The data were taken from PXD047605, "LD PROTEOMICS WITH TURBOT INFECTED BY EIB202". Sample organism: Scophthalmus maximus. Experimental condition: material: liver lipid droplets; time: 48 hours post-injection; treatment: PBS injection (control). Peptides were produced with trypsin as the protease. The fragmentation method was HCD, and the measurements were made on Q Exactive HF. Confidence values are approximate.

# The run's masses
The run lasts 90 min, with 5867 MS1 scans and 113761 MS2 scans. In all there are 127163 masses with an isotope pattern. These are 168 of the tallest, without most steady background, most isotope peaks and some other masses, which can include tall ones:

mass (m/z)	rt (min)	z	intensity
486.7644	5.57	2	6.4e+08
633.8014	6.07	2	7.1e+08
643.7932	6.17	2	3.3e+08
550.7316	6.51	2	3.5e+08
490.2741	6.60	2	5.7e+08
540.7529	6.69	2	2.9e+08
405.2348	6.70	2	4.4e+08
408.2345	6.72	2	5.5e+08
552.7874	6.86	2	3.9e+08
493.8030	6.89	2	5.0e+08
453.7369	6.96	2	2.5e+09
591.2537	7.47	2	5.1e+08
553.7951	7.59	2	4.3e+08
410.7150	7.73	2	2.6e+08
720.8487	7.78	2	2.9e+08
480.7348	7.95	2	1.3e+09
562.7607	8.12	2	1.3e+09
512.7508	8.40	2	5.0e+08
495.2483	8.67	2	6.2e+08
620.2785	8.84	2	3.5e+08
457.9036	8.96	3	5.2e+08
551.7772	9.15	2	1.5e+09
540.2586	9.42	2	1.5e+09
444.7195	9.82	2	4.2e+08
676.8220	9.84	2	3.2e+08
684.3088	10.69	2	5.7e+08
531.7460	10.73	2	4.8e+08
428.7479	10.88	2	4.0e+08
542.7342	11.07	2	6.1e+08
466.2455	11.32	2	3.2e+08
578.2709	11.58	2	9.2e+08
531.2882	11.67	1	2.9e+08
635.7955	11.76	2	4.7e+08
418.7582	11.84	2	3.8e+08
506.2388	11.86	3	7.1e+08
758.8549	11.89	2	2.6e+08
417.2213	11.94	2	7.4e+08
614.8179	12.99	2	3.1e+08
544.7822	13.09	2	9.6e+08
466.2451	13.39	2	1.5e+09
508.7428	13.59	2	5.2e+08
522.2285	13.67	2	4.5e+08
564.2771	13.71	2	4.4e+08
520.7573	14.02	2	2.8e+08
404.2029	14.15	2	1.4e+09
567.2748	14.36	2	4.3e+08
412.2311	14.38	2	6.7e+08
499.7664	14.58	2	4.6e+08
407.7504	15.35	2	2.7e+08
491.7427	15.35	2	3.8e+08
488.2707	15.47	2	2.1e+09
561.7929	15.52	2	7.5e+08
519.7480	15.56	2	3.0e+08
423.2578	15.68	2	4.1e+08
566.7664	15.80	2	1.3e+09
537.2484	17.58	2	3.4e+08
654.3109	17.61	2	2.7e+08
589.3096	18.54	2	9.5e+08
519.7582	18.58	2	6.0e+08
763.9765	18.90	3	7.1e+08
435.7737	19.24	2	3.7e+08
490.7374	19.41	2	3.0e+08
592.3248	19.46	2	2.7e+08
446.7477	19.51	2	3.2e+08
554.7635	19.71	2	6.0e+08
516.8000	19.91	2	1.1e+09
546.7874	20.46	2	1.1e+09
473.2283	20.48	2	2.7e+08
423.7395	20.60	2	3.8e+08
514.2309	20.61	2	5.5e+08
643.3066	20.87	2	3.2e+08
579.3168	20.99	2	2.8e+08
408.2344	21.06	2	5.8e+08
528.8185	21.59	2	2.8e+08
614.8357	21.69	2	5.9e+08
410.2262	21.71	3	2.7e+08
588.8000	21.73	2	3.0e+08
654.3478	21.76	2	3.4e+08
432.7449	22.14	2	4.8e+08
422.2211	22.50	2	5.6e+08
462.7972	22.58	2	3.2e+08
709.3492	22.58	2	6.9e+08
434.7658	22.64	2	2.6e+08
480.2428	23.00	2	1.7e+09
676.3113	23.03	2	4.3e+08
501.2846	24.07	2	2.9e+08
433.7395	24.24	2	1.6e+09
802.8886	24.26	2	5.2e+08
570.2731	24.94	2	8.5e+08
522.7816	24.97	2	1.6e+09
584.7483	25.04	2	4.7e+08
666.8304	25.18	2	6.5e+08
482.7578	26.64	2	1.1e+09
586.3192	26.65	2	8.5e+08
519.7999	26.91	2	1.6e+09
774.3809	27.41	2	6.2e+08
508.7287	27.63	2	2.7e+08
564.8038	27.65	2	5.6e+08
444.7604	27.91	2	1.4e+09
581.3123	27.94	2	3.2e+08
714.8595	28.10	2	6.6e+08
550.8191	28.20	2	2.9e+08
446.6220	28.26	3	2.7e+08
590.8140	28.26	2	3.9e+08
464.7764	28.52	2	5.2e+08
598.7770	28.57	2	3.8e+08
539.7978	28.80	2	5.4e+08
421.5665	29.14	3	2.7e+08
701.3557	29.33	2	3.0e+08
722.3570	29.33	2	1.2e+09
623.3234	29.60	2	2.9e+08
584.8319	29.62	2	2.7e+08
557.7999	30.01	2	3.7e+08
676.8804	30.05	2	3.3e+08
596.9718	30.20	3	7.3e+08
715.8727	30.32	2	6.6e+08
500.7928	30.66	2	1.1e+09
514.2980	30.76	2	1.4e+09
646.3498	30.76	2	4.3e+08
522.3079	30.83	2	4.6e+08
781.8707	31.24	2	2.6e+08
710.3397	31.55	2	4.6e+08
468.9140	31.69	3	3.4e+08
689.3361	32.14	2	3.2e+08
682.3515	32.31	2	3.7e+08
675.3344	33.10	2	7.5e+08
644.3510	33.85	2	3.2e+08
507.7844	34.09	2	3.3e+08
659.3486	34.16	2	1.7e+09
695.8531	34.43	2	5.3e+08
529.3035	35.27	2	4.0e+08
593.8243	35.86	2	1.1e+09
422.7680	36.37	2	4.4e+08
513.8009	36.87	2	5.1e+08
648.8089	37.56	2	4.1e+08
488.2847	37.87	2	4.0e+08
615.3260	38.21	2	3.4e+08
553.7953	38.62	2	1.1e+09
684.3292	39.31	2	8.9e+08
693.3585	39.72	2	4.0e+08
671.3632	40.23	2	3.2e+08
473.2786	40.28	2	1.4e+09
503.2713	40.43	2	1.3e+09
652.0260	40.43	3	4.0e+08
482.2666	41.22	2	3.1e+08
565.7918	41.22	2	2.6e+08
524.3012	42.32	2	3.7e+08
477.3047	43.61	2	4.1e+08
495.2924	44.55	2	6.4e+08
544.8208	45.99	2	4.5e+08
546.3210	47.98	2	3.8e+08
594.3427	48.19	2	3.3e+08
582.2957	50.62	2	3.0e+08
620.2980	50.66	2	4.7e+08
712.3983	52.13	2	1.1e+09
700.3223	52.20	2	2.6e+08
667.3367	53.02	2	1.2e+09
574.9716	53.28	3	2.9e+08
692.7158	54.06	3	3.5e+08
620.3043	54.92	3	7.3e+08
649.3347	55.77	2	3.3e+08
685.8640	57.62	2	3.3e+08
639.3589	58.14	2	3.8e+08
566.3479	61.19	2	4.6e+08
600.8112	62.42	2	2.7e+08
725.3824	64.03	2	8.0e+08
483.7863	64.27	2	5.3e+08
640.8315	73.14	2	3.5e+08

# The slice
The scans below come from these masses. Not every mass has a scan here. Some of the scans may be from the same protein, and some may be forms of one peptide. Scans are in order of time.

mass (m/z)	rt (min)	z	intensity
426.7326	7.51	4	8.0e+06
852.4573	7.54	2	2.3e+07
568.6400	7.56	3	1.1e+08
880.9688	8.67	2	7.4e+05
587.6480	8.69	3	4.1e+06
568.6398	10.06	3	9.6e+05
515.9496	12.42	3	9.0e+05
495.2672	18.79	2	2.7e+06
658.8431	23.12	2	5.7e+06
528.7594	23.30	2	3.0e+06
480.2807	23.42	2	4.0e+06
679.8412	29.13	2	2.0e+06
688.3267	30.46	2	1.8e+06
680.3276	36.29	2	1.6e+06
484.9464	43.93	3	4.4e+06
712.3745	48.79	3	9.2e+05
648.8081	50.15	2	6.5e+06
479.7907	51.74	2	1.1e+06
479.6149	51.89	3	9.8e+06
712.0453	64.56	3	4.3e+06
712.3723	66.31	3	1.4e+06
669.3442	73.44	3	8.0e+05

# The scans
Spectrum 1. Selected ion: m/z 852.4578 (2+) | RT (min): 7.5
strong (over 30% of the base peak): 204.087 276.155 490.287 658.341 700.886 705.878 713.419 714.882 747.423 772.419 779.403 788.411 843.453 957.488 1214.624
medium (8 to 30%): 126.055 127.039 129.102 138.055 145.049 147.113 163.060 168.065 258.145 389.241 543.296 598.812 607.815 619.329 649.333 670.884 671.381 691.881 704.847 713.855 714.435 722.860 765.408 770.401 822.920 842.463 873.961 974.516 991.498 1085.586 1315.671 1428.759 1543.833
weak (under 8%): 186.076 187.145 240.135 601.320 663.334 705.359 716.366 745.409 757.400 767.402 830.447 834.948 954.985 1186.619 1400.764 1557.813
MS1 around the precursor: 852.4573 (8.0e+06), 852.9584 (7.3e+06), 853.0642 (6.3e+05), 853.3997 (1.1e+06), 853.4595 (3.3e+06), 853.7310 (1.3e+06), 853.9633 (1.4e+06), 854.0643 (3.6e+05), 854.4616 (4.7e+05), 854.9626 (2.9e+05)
Sequence: LASLNSTVGNKETLEK (0.90)
Labelled peaks:
ion	m/z
y1-H2O+	129.102
y1+	147.113
y2-H2O+	258.145
y2+	276.155
y3+	389.241
y4+	490.287
b11++	543.296
b12-H2O++	598.812
y5-H2O+	601.320
b12++	607.815
y5+	619.329
b13-H2O++	649.333
b13++	658.341
b14-H2O++	705.878
b14++	714.882
y6+	747.423
b15-H2O++	770.401
b15++	779.403
b9+	843.453
b10+	957.488
b11+	1085.586
b12+	1214.624
b13+	1315.671
a14+	1400.764
b14+	1428.759
b15+	1557.813

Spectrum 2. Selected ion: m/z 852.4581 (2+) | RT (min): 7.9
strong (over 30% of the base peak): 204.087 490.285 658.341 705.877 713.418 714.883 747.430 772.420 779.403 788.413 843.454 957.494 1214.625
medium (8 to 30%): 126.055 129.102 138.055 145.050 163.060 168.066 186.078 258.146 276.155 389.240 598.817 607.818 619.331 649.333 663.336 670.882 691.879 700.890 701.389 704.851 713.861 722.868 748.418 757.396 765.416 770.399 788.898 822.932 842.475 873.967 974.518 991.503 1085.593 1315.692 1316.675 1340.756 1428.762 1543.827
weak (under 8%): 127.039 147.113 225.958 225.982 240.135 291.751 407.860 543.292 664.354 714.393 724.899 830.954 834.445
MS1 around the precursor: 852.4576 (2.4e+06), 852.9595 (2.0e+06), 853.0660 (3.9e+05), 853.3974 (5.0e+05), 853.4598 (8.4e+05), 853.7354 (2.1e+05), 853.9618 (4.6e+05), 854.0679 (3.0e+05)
The same precursor as scan 1 and at about the same time. Recurring here: that scan's b14++, b15++, y1+, y2+, y3+, y4+, y5+ and y6+.
Sequence: LASLNSTVGNKETLEK (0.90)
Labelled peaks:
ion	m/z
y1-H2O+	129.102
y1+	147.113
y2-H2O+	258.146
y2+	276.155
y3+	389.240
y4+	490.285
b11++	543.292
b12-H2O++	598.817
b12++	607.818
y5+	619.331
b13-H2O++	649.333
b13++	658.341
b14-H2O++	705.877
b14++	714.883
y6+	747.430
b15-H2O++	770.399
b15++	779.403
b9+	843.454
b10+	957.494
b11+	1085.593
b12+	1214.625
b13+	1315.692
b14+	1428.762

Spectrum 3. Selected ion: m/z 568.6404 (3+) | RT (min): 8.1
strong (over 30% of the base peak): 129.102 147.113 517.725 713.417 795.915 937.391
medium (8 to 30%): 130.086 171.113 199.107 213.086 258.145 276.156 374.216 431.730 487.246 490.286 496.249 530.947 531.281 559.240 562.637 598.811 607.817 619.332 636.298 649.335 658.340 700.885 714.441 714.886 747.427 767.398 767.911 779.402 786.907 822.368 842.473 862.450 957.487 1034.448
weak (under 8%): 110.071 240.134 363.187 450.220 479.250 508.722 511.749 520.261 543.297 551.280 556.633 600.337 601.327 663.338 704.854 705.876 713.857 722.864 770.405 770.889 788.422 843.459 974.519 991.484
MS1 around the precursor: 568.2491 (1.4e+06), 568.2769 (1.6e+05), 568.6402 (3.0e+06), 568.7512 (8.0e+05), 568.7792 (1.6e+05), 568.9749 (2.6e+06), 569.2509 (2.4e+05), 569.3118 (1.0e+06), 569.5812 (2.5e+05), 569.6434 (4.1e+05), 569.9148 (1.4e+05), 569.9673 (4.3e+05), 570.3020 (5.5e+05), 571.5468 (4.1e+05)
The same neutral mass as scan 1, at another charge. Recurring here: that scan's b13++, b14++, b15++, y1+, y2+, y4+, y5+ and y6+.
Sequence: LASLNSTVGNKETLEK (0.90)
Labelled peaks:
ion	m/z
y1-H2O+	129.102
y1-NH3+	130.086
y1+	147.113
y2-H2O+	258.145
y2+	276.156
y6++	374.216
y4+	490.286
y15+++	530.947
y15+++ 13C	531.281
b11++	543.297
prec-H2O+++	562.637
b12-H2O++	598.811
y5-H2O+	601.327
b12++	607.817
y5+	619.332
b13-H2O++	649.335
b13++	658.340
b14-H2O++	705.876
b14++	714.886
y6+	747.427
b15-H2O++	770.405
b15-NH3++	770.889
b15++	779.402
y15-H2O++	786.907
y15++	795.915
b9+	843.459
b10+	957.487
Probable co-eluting peptide: TPDGEWSSEK (2+, m/z 568.25): b2+ 199.107, y3+ 363.187, y4+ 450.220, y5+ 636.298, y8+ 937.391

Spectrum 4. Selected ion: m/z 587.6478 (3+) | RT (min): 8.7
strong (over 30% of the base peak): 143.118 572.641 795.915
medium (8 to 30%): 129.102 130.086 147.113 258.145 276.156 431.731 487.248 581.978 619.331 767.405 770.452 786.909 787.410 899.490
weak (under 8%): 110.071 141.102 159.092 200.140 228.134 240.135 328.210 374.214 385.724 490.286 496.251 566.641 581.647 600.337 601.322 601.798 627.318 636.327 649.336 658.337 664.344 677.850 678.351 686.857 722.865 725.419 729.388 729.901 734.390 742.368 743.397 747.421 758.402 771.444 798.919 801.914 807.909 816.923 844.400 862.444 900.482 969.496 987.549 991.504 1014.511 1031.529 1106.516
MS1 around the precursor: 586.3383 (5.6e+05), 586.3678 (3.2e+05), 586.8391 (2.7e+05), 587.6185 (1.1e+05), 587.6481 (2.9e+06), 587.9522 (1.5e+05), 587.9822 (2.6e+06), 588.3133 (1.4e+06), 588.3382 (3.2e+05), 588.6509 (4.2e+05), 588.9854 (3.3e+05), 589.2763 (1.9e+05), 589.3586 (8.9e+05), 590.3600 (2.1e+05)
Against scan 2, this peptide measures about 57.02 Da heavier. The peaks in common include scan 2's y1+, y2+, y4+, y5+ and y6+. Shifted by that mass, divided by the ion's charge: that scan's b9+ to 900.482, b10+ to 1014.511, b12++ to 636.327, b13++ to 686.857, b14++ to 743.397.
Sequence: (+57.02)-LASLNSTVGNKETLEK (0.90)
Labelled peaks:
ion	m/z
y1-H2O+	129.102
y1-NH3+	130.086
a1+	143.118
y1+	147.113
int. LN-CO	200.140
int. LN	228.134
y2-H2O+	258.145
y2+	276.156
y6++	374.214
y4+	490.286
prec-H2O+++	581.647
prec-NH3+++	581.978
y5-H2O+	601.322
y5+	619.331
b12-H2O++	627.318
b12++	636.327
b13-H2O++	677.850
b13-NH3++	678.351
b13++	686.857
b14-H2O++	734.390
b14++	743.397
y6+	747.421
y15-H2O++	786.909
y15-NH3++	787.410
y15++	795.915
b15-H2O++	798.919
b15++	807.909
b9+	900.482
b10+	1014.511

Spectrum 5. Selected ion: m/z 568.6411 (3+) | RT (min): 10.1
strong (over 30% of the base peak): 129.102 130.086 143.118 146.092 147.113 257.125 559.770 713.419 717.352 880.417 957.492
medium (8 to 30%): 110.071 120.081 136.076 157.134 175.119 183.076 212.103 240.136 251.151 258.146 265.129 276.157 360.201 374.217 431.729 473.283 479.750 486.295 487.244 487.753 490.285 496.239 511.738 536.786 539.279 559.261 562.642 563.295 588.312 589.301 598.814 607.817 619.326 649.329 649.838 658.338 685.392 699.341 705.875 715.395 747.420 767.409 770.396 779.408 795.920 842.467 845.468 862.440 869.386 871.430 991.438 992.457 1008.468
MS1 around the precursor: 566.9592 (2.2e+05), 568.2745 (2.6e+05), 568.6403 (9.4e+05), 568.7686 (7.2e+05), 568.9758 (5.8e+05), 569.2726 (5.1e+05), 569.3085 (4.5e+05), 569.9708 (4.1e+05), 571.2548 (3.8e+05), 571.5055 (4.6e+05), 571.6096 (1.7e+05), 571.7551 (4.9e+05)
Same neutral mass as scan 2, at another charge, but 2 min later. Shared peaks include scan 2's b12++, b13++, b15++, y1+, y2+, y4+, y5+ and y6+.
Sequence: LASLNSTVGNKETLEK (0.90)
Labelled peaks:
ion	m/z
y1-H2O+	129.102
y1-NH3+	130.086
y1+	147.113
a2+	157.134
y2-H2O+	258.146
y2+	276.157
y6++	374.217
y4+	490.285
prec-H2O+++	562.642
b12-H2O++	598.814
b12++	607.817
y5+	619.326
b13-H2O++	649.329
b13-NH3++	649.838
b13++	658.338
b14-H2O++	705.875
y6+	747.420
b15-H2O++	770.396
b15++	779.408
y15++	795.920
b10+	957.492

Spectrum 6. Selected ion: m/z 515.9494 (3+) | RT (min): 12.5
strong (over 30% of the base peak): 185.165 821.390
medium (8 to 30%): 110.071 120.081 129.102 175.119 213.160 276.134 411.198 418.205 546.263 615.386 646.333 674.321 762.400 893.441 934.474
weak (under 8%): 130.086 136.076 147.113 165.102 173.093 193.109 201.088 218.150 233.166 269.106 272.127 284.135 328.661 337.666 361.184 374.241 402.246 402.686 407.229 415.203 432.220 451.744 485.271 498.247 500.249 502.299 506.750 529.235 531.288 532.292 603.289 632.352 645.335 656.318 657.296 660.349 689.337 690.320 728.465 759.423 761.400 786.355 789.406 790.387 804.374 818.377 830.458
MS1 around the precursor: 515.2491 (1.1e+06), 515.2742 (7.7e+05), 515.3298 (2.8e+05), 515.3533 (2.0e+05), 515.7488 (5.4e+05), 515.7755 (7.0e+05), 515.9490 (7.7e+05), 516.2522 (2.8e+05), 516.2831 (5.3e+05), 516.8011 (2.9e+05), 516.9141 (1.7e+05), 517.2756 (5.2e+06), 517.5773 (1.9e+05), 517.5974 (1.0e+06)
Sequence: RGSNTSSQLIQGVAK (0.90)
Labelled peaks:
ion	m/z
y1-H2O+	129.102
y1-NH3+	130.086
y1+	147.113
y2+	218.150
b3-NH3+	284.135
y4+	374.241
b4+	415.203
y5-NH3+	485.271
b5-H2O+	498.247
y5+	502.299
b6+	603.289
y6+	615.386
b7+	690.320
y7+	728.465
a8+	790.387
b8+	818.377
Probable co-eluting peptide: EAAINVAEGR (2+, m/z 515.27): y1+ 175.119, b2+ 201.088, y3+ 361.184, y4+ 432.220, y5+ 531.288, y6+ 645.335

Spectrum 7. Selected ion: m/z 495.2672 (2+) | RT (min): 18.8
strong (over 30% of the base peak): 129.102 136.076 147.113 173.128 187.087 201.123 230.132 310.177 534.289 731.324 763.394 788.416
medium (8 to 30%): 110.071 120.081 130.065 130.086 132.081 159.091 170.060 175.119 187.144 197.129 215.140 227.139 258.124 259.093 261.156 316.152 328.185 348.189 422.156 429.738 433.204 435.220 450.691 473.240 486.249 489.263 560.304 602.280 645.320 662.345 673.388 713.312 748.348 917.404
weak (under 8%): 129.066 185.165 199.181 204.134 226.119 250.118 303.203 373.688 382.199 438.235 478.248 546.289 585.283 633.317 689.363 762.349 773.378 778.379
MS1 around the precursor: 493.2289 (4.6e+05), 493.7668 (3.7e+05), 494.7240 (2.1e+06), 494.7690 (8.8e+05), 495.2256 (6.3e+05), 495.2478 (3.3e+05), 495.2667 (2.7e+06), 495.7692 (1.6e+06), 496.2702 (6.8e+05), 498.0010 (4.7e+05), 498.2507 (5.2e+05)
Sequence: (+42.01)-ALTQVSSNK (0.99)
Labelled peaks:
ion	m/z
y1-H2O+	129.102
y1-NH3+	130.086
y1+	147.113
b2+	227.139
y2+	261.156
b3-H2O+	310.177
b3+	328.185
y3+	348.189
y7-NH3++	373.688
y7++	382.199
y8-H2O++	429.738
y4+	435.220
b4-H2O+	438.235
y5+	534.289
y6-NH3+	645.320
y6+	662.345
y7+	763.394
Probable co-eluting peptide: TVDLAGEVGK (2+, m/z 494.77): b2+ 201.123, y2+ 204.134, y3+ 303.203, b3+ 316.152, y5+ 489.263, y6+ 560.304, y7+ 673.388, y8+ 788.416

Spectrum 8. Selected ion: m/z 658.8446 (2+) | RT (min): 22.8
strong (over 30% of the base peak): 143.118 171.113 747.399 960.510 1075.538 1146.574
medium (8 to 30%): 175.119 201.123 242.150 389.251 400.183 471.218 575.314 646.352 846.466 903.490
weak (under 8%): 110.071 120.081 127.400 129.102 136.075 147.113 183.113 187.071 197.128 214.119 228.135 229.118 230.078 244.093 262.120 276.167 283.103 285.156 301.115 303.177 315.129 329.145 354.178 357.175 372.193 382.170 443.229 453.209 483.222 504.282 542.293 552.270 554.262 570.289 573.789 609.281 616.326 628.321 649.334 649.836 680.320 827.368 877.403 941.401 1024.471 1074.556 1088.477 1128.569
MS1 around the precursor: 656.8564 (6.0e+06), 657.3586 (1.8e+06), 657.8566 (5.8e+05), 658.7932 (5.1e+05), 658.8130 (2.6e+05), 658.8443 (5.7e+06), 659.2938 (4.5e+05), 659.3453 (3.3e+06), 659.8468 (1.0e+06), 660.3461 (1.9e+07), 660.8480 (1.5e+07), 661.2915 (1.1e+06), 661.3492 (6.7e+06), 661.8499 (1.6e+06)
Sequence: AVADGGVTAADLTR (0.99)
Labelled peaks:
ion	m/z
a2+	143.118
b2+	171.113
y1+	175.119
int. VT-H2O	183.113
int. AD	187.071
int. VT	201.123
int. GGV	214.119
int. DL	229.118
int. DGG	230.078
b3+	242.150
int. ADG	244.093
y2+	276.167
int. ADGG	301.115
int. DGGV	329.145
b4+	357.175
y3+	389.251
b6-H2O+	453.209
b6+	471.218
y4+	504.282
a7+	542.293
b7+	570.289
y12++	573.789
y5+	575.314
y6+	646.352
prec-H2O++	649.836
y7+	747.399
y8+	846.466
y9+	903.490
y10+	960.510
y11+	1075.538
y12-H2O+	1128.569
y12+	1146.574

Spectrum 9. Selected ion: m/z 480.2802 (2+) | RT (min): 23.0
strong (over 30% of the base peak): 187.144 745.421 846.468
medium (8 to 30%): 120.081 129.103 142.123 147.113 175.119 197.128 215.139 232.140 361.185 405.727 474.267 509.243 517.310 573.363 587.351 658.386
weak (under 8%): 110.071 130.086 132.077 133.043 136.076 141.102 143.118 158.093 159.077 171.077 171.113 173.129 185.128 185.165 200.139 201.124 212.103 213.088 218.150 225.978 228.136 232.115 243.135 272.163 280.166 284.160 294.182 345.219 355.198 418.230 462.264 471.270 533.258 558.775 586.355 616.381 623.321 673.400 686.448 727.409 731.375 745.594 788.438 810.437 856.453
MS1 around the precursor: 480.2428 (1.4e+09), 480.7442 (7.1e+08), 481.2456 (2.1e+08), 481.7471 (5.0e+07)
Sequence: ITSALLEGR (0.99)
Labelled peaks:
ion	m/z
y1-NH3+	158.093
int. SA	159.077
y1+	175.119
int. AL	185.128
a2+	187.144
b2-H2O+	197.128
b2+	215.139
y2+	232.140
int. LE	243.135
b3-H2O+	284.160
y5++	294.182
b4-H2O+	355.198
y3+	361.185
prec-H2O++	471.270
y4+	474.267
y5+	587.351
y6+	658.386
y7-H2O+	727.409
y7+	745.421
y8+	846.468

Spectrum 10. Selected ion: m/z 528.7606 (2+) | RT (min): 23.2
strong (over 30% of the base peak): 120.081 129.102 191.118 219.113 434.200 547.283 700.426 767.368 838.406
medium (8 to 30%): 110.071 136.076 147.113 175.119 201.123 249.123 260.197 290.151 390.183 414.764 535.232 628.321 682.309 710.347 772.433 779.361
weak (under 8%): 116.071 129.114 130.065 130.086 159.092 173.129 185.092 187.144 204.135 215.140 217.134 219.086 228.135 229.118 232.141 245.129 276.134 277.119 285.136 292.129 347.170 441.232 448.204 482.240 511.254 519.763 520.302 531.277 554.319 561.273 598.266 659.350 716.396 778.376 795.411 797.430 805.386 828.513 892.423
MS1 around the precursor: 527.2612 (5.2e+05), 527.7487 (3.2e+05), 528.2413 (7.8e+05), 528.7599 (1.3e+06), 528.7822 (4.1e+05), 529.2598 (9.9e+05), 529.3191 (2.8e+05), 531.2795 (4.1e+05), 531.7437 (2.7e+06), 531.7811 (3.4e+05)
Sequence: AFAGYLGSDR (0.99)
Labelled peaks:
ion	m/z
imm F	120.081
imm R	129.114
imm Y	136.076
y1+	175.119
a2+	191.118
b2+	219.113
int. FAG	276.134
b3+	290.151
int. AGY	292.129
b4+	347.170
y4+	434.200
y5+	547.283
y6+	710.347
b8+	767.368
y8+	838.406

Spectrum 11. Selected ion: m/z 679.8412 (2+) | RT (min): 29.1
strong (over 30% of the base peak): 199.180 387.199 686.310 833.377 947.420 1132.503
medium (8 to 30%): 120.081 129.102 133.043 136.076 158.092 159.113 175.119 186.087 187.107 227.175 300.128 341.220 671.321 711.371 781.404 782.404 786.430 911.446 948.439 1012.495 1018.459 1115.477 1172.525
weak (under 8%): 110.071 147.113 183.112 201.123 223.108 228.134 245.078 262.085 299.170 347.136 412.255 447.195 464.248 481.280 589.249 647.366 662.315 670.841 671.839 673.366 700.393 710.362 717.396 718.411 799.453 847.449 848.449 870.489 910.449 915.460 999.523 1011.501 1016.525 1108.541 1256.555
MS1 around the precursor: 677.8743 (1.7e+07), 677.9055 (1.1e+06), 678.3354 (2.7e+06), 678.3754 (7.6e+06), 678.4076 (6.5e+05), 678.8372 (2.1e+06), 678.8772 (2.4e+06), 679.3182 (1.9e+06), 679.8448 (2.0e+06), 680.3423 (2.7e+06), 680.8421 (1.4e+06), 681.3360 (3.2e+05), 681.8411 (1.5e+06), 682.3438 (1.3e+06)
Sequence: LINANFPSDPDR (0.99)
Labelled peaks:
ion	m/z
imm F	120.081
y1-NH3+	158.092
y1+	175.119
int. NA	186.087
a2+	199.180
b2+	227.175
int. IN	228.134
int. INA	299.170
int. NAN	300.128
b3+	341.220
y3+	387.199
b4+	412.255
prec-NH3++	671.321
b6+	673.366
y6+	686.310
y7+	833.377
y8+	947.420
y9+	1018.459
y10-NH3+	1115.477
y10+	1132.503

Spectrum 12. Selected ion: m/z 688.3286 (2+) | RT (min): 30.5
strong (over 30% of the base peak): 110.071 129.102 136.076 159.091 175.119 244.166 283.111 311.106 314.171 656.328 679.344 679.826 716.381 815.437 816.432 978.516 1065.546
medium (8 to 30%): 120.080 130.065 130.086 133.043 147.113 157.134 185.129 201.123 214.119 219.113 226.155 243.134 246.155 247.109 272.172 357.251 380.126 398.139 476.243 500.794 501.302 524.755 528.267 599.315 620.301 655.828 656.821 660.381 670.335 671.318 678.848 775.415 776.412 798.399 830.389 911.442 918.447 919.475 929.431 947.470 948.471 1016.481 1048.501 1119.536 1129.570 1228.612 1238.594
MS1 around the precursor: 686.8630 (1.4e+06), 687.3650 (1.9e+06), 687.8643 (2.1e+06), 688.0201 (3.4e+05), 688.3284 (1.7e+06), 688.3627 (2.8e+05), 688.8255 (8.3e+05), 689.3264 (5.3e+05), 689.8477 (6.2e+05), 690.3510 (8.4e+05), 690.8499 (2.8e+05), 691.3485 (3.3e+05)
Sequence: M(+15.99)YSYVTEELPK (0.99)
Labelled peaks:
ion	m/z
y1-H2O+	129.102
y1-NH3+	130.086
imm Y	136.076
y1+	147.113
int. VT	201.123
y2-H2O+	226.155
int. EL	243.134
y2+	244.166
b2-CH4SO+	247.109
a2+	283.111
b2+	311.106
y3+	357.251
b3-H2O+	380.126
b3+	398.139
prec-CH4SO++	656.328
y6+	716.381
y8+	978.516
y9+	1065.546
y10+	1228.612

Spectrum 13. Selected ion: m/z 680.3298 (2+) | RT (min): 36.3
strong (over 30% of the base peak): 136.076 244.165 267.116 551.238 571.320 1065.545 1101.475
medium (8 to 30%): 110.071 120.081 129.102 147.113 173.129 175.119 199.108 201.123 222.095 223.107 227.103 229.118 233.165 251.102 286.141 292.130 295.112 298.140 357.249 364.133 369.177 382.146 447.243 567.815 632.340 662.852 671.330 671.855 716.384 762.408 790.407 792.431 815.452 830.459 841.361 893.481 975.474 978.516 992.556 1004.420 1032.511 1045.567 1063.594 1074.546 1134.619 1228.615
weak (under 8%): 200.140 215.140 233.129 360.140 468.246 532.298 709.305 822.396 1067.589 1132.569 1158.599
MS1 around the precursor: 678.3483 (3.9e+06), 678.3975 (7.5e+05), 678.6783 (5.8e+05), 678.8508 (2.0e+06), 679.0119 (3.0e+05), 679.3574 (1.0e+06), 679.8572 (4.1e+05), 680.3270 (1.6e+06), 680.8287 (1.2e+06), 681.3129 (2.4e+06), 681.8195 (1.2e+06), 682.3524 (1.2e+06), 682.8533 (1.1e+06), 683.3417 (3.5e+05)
Compared with scan 12, this peptide measures about 16.00 Da lighter. The peaks in common include scan 12's y1+, y2+, y3+, y6+, y8+, y9+ and y10+. Shifted by that mass: scan 12's b2+ to 295.112, b3+ to 382.146.
Sequence: MYSYVTEELPK (0.99)
Labelled peaks:
ion	m/z
y1-H2O+	129.102
imm Y	136.076
y1+	147.113
y2+	244.165
a2+	267.116
b2+	295.112
y3+	357.249
int. TEE	360.140
b3-H2O+	364.133
b3+	382.146
prec-H2O++	671.330
y6+	716.384
y7+	815.452
y8+	978.516
y9+	1065.545
y10+	1228.615

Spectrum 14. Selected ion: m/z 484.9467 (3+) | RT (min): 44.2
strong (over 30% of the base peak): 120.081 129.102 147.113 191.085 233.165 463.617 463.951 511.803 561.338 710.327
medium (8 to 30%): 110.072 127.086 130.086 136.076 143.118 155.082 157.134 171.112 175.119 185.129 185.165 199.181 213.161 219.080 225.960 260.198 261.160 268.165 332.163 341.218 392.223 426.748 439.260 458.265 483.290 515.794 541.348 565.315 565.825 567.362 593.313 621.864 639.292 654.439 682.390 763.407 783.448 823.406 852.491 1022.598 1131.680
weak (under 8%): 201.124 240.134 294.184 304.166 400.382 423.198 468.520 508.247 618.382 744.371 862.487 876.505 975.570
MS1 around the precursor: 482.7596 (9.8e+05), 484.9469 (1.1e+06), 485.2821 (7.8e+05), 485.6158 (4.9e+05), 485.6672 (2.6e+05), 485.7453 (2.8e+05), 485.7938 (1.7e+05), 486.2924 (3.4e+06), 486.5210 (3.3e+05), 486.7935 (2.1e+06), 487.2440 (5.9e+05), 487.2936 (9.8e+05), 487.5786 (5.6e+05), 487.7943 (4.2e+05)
Sequence: M(+15.99)ALVGLGIDHAVLK (0.99)
Labelled peaks:
ion	m/z
imm H	110.072
y1-H2O+	129.102
y1-NH3+	130.086
y1+	147.113
b2-CH4SO+	155.082
a2+	191.085
b2+	219.080
y2+	260.198
b3-CH4SO+	268.165
a3+	304.166
b3+	332.163
int. ALVG	341.218
int. GIDH	423.198
y8++	426.748
prec-CH4SO+++	463.617
prec-CH4SO+++ 13C	463.951
y9++	483.290
y10++	511.803
y11++	561.338
y5+	567.362
y6+	682.390
y8+	852.491
y10+	1022.598

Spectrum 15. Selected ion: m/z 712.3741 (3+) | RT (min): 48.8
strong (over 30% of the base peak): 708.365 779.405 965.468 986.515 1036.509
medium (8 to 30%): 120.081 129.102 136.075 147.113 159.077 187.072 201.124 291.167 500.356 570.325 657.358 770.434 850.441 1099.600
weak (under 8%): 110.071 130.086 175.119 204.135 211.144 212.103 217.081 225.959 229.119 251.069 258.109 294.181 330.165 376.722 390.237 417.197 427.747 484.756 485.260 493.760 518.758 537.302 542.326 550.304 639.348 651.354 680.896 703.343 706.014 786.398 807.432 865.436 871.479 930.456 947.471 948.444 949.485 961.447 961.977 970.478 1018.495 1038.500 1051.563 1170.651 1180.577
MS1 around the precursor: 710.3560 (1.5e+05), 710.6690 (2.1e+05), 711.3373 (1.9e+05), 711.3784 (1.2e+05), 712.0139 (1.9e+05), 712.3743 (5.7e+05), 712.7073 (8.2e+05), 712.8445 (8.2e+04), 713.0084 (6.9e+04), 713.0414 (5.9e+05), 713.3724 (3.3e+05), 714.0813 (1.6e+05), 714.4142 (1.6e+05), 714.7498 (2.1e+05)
Sequence: KIDNVSLTDIAN(+0.98)AAGNFVSGK (0.99)
Labelled peaks:
ion	m/z
imm F	120.081
y1-H2O+	129.102
y1-NH3+	130.086
y1+	147.113
int. AN(+0.98)-CO	159.077
int. AN(+0.98)	187.072
int. SL	201.124
y2+	204.135
int. TD	217.081
int. ID	229.119
int. AN(+0.98)A	258.109
y3+	291.167
int. LTD	330.165
b7-H2O++	376.722
y4+	390.237
int. SLTD	417.197
b9-H2O++	484.756
b9-H2O++ 13C	485.260
b9++	493.760
y11++	518.758
y5+	537.302
a5+	542.326
b10++	550.304
b5+	570.325
b6-H2O+	639.348
y6+	651.354
b6+	657.358
y7+	708.365
b7+	770.434
y8+	779.405
y9+	850.441
b8+	871.479
y19++	947.471
y10-NH3+	948.444
y10+	965.468
b9+	986.515
y11-H2O+	1018.495
y11+	1036.509
b10+	1099.600
b11+	1170.651

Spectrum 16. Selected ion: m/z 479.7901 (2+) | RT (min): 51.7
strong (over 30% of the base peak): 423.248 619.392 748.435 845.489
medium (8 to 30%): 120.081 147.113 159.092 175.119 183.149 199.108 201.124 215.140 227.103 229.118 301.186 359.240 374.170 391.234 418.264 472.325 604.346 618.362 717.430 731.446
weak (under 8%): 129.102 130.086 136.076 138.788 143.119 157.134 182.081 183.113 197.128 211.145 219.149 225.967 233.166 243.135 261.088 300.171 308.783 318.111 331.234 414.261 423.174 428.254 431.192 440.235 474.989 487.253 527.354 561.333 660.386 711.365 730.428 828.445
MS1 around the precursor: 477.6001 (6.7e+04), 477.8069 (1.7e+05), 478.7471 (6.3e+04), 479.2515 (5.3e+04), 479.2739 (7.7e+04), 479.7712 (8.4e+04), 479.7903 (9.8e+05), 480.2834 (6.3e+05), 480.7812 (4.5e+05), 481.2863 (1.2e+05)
Sequence: IPEFIALR (0.99)
Labelled peaks:
ion	m/z
imm F	120.081
y1+	175.119
a2+	183.149
int. PE-CO	199.108
b2+	211.145
int. PE	227.103
y3+	359.240
int. PEF	374.170
y7++	423.248
y4+	472.325
b4+	487.253
y5+	619.392
y6-H2O+	730.428
y6+	748.435
y7+	845.489
Probable co-eluting peptide: ELLWSALK (2+, m/z 480.28): y1+ 147.113, b2+ 243.135, y3+ 331.234, y4+ 418.264, y5+ 604.346, y6+ 717.430

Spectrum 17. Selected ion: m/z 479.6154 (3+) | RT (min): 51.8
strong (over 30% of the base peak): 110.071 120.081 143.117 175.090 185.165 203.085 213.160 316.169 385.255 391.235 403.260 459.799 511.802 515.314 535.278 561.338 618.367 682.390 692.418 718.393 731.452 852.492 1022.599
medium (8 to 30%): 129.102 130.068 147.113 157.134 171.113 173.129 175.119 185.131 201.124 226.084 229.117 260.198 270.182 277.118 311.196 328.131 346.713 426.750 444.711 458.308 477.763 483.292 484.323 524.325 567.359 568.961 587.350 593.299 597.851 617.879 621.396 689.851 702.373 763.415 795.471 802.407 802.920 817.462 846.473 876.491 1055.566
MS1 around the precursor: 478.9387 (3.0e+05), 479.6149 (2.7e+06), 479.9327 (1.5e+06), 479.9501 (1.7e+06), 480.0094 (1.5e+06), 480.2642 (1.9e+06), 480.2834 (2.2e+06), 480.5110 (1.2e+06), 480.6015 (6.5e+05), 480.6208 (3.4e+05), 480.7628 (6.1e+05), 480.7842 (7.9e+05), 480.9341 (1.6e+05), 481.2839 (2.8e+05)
Against scan 14, this peptide measures about 15.99 Da lighter. Recurring here: scan 14's y5+, y6+, y8+, y8++, y9++, y10+, y10++ and y11++. Shifted by that mass: scan 14's b2+ to 203.085, b3+ to 316.169.
Sequence: MALVGLGIDHAVLK (0.99)
Labelled peaks:
ion	m/z
imm H	110.071
y1-H2O+	129.102
y1+	147.113
a2+	175.090
b2+	203.085
y2+	260.198
int. LVG	270.182
b3+	316.169
y8++	426.750
y9++	483.292
y10++	511.802
y11++	561.338
y5+	567.359
y12++	617.879
y6+	682.390
y7+	795.471
y8+	852.492
y10+	1022.599
Probable co-eluting peptide: IVTPQHWTHVMELLGR (4+, m/z 480.01): y1+ 175.119, b2+ 213.160, y4+ 458.308, y5+ 587.350, y6+ 718.393, y7+ 817.462, y9+ 1055.566

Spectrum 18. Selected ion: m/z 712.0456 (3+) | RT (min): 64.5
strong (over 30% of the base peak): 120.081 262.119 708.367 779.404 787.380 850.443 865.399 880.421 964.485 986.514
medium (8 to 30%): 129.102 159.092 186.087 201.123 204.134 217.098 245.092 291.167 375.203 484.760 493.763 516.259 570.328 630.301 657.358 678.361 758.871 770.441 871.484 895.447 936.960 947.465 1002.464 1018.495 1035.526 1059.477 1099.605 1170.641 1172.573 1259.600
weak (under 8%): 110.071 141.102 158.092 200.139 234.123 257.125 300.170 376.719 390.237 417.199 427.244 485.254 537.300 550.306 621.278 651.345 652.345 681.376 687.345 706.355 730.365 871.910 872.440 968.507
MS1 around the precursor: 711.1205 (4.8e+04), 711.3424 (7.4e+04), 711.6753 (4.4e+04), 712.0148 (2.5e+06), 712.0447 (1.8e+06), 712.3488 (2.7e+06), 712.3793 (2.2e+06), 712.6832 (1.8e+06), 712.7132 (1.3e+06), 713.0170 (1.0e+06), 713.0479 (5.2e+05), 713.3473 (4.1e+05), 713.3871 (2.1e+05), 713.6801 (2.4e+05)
Relative to scan 15, this peptide measures about 0.99 Da lighter. The peaks in common include scan 15's y2+, y3+, y4+, y5+, y6+, y7+, y8+ and y9+. Moved by the same mass: scan 15's y10+ to 964.485, y11+ to 1035.526.
Sequence: KIDNVSLTDIANAAGNFVSGK (0.99)
Labelled peaks:
ion	m/z
imm F	120.081
y1-H2O+	129.102
int. AN-CO	158.092
int. AN	186.087
int. SL	201.123
y2+	204.134
int. ANA	257.125
y3+	291.167
b7-H2O++	376.719
y4+	390.237
int. SLTD	417.199
b8-H2O++	427.244
b9-H2O++	484.760
b9-NH3++	485.254
b9++	493.763
y5+	537.300
b10++	550.306
b5+	570.328
y6+	651.345
b6+	657.358
b13++	678.361
y7+	708.367
b7+	770.441
y8+	779.404
y9+	850.443
b8+	871.484
y10-NH3+	947.465
y10+	964.485
b9-H2O+	968.507
b9+	986.514
y11-NH3+	1018.495
y11+	1035.526
b10+	1099.605
b11+	1170.641
Probable co-eluting peptide: FNLWGGSLSLGHPFGATGC(+57.02)R (3+, m/z 712.01): b2+ 262.119, b3+ 375.203, y6+ 621.278, y8+ 865.399, y9+ 1002.464, y10+ 1059.477, y12+ 1259.600

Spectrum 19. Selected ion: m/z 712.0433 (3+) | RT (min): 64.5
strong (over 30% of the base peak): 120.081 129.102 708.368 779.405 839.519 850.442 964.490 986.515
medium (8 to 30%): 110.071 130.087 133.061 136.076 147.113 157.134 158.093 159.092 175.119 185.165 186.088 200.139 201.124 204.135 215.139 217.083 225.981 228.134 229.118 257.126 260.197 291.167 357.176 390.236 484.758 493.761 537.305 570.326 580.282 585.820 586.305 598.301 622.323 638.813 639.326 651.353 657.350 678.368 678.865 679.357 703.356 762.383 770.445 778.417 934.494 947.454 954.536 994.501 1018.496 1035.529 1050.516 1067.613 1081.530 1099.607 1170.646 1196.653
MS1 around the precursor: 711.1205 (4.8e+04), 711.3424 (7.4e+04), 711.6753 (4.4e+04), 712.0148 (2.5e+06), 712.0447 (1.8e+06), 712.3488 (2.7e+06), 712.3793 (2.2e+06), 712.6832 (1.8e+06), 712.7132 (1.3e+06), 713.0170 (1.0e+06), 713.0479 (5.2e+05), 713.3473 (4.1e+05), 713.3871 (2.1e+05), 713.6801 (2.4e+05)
The same precursor as scan 18 and at about the same time. Shared peaks include that scan's y4+, y5+, y6+, y7+, y8+, y9+, y10+ and y11+.
Sequence: KIDNVSLTDIANAAGNFVSGK (0.99)
Labelled peaks:
ion	m/z
imm F	120.081
y1-H2O+	129.102
y1-NH3+	130.087
y1+	147.113
int. AN-CO	158.093
int. AN	186.088
int. SL	201.124
y2+	204.135
int. LT	215.139
int. TD	217.083
int. ID	229.118
int. ANA	257.126
y3+	291.167
y4+	390.236
b9-H2O++	484.758
b9++	493.761
y5+	537.305
b5+	570.326
b11++	585.820
y6+	651.353
b6+	657.350
b13++	678.368
b13++ 13C	678.865
y7+	708.368
y8-NH3+	762.383
b7+	770.445
y8+	779.405
y9+	850.442
y10-NH3+	947.454
y10+	964.490
b9+	986.515
b20++	994.501
y11-NH3+	1018.496
y11+	1035.529
b10+	1099.607
b11+	1170.646

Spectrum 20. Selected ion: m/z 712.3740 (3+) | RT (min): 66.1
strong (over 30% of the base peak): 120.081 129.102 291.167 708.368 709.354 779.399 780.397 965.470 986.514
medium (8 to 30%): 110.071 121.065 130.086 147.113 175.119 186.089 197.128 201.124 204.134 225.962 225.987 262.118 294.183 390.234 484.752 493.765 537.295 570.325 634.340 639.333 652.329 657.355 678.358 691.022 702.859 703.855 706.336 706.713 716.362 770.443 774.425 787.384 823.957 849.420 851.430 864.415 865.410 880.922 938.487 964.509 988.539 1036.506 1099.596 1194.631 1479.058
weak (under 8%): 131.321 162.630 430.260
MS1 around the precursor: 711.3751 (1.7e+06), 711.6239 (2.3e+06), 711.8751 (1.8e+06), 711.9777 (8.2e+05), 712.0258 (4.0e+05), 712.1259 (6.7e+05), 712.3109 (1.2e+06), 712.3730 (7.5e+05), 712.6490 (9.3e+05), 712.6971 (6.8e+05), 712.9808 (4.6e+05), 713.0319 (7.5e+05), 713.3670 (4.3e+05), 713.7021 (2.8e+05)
Same precursor as scan 15, but 17 min later. A modification may sit on another residue here, which would move the fragments between the two sites. Shared peaks include scan 15's b10+, y1+, y2+, y3+, y4+, y5+, y10+ and y11+.
Sequence: KIDNVSLTDIANAAGN(+0.98)FVSGK (0.98)
Labelled peaks:
ion	m/z
imm F	120.081
y1-H2O+	129.102
y1-NH3+	130.086
y1+	147.113
int. SL	201.124
y2+	204.134
y3+	291.167
y4+	390.234
b9-H2O++	484.752
b9++	493.765
y5+	537.295
b5+	570.325
b12-NH3++	634.340
y6+	652.329
b6+	657.355
b13++	678.358
y7+	709.354
b7+	770.443
y8+	780.397
y9+	851.430
y10+	965.470
b9+	986.514
y11+	1036.506
b10+	1099.596

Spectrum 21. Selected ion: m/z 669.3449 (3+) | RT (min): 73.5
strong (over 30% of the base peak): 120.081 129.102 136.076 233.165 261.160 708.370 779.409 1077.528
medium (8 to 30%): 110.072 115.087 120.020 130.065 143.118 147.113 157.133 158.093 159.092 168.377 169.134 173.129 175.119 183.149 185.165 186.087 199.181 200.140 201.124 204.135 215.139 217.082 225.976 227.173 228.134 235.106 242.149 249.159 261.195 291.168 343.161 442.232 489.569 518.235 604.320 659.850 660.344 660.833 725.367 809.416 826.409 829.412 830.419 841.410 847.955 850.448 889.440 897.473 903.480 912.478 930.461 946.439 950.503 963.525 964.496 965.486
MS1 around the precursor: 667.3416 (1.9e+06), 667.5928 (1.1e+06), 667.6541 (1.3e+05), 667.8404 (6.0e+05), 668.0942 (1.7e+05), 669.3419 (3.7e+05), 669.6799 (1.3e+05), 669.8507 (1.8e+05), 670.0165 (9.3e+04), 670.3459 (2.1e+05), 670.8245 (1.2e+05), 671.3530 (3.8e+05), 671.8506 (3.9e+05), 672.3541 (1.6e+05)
Compared with scan 19, the neutral mass is about 128.10 Da lighter. The peaks in common include that scan's y1+, y2+, y3+, y7+, y8+, y9+ and y10+. Moved by the same mass: that scan's b5+ to 442.232 (b4+ here).
Sequence: IDNVSLTDIANAAGNFVSGK (0.90)
Labelled peaks:
ion	m/z
imm F	120.081
y1-H2O+	129.102
y1+	147.113
a2+	201.124
y2+	204.135
y3+	291.168
b3+	343.161
b4+	442.232
y7+	708.370
y8+	779.409
b8-NH3+	841.410
y9+	850.448
y10+	964.496

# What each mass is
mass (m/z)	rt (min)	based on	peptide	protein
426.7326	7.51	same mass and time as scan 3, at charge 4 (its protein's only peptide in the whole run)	LASLNSTVGNKETLEK	Nesprin-1 (A0A2U9CJH5) (rests on one peptide)
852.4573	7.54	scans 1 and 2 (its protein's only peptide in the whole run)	LASLNSTVGNKETLEK	Nesprin-1 (A0A2U9CJH5) (rests on one peptide)
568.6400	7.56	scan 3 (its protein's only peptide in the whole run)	LASLNSTVGNKETLEK	Nesprin-1 (A0A2U9CJH5) (rests on one peptide)
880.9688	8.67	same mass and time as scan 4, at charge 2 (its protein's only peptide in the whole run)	(+57.02)-LASLNSTVGNKETLEK	Nesprin-1 (A0A2U9CJH5) (rests on one peptide)
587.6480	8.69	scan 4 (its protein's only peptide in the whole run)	(+57.02)-LASLNSTVGNKETLEK	Nesprin-1 (A0A2U9CJH5) (rests on one peptide)
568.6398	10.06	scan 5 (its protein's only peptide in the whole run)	LASLNSTVGNKETLEK	Nesprin-1 (A0A2U9CJH5) (rests on one peptide)
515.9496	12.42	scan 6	RGSNTSSQLIQGVAK	Cytochrome b-c1 complex subunit 2 mitochondrial (A0A2U9CLQ3)
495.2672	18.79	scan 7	(+42.01)-ALTQVSSNK	S-formylglutathione hydrolase (A0A6A4S3R1)
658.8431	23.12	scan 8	AVADGGVTAADLTR	Cytochrome b-c1 complex subunit 2 mitochondrial (A0A2U9CLQ3)
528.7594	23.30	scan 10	AFAGYLGSDR	S-formylglutathione hydrolase (A0A6A4S3R1)
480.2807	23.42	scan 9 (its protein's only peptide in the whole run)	ITSALLEGR	GINS complex subunit 2 (A0A6A4TDI9) (rests on one peptide)
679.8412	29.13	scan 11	LINANFPSDPDR	S-formylglutathione hydrolase (A0A6A4S3R1)
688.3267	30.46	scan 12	M(+15.99)YSYVTEELPK	S-formylglutathione hydrolase (A0A6A4S3R1)
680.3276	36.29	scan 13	MYSYVTEELPK	S-formylglutathione hydrolase (A0A6A4S3R1)
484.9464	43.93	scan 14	M(+15.99)ALVGLGIDHAVLK	Cytochrome b-c1 complex subunit 2 mitochondrial (A0A2U9CLQ3)
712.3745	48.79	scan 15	KIDNVSLTDIAN(+0.98)AAGNFVSGK	Cytochrome b-c1 complex subunit 2 mitochondrial (A0A2U9CLQ3)
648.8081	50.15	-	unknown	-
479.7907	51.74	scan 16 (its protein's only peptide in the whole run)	IPEFIALR	BRCA1-associated protein (A0A2U9AWM3) (rests on one peptide)
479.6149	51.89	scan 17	MALVGLGIDHAVLK	Cytochrome b-c1 complex subunit 2 mitochondrial (A0A2U9CLQ3)
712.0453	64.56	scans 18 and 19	KIDNVSLTDIANAAGNFVSGK	Cytochrome b-c1 complex subunit 2 mitochondrial (A0A2U9CLQ3)
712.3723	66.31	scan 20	KIDNVSLTDIANAAGN(+0.98)FVSGK	Cytochrome b-c1 complex subunit 2 mitochondrial (A0A2U9CLQ3)
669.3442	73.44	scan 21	IDNVSLTDIANAAGNFVSGK	Cytochrome b-c1 complex subunit 2 mitochondrial (A0A2U9CLQ3)

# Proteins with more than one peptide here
- Scans 6, 8, 14, 15, 17, 18, 19, 20 and 21: 5 peptides of Cytochrome b-c1 complex subunit 2 mitochondrial (SMAX5B_020369, A0A2U9CLQ3). These scans cover residues 219-232, 302-316, 361-374 and 416-436 of its 454 residues.
- Scans 7, 10, 11, 12 and 13: 4 peptides of S-formylglutathione hydrolase (F2P81_021612, A0A6A4S3R1). These scans cover residues 195-203, 313-335 and 380-389 of its 475 residues.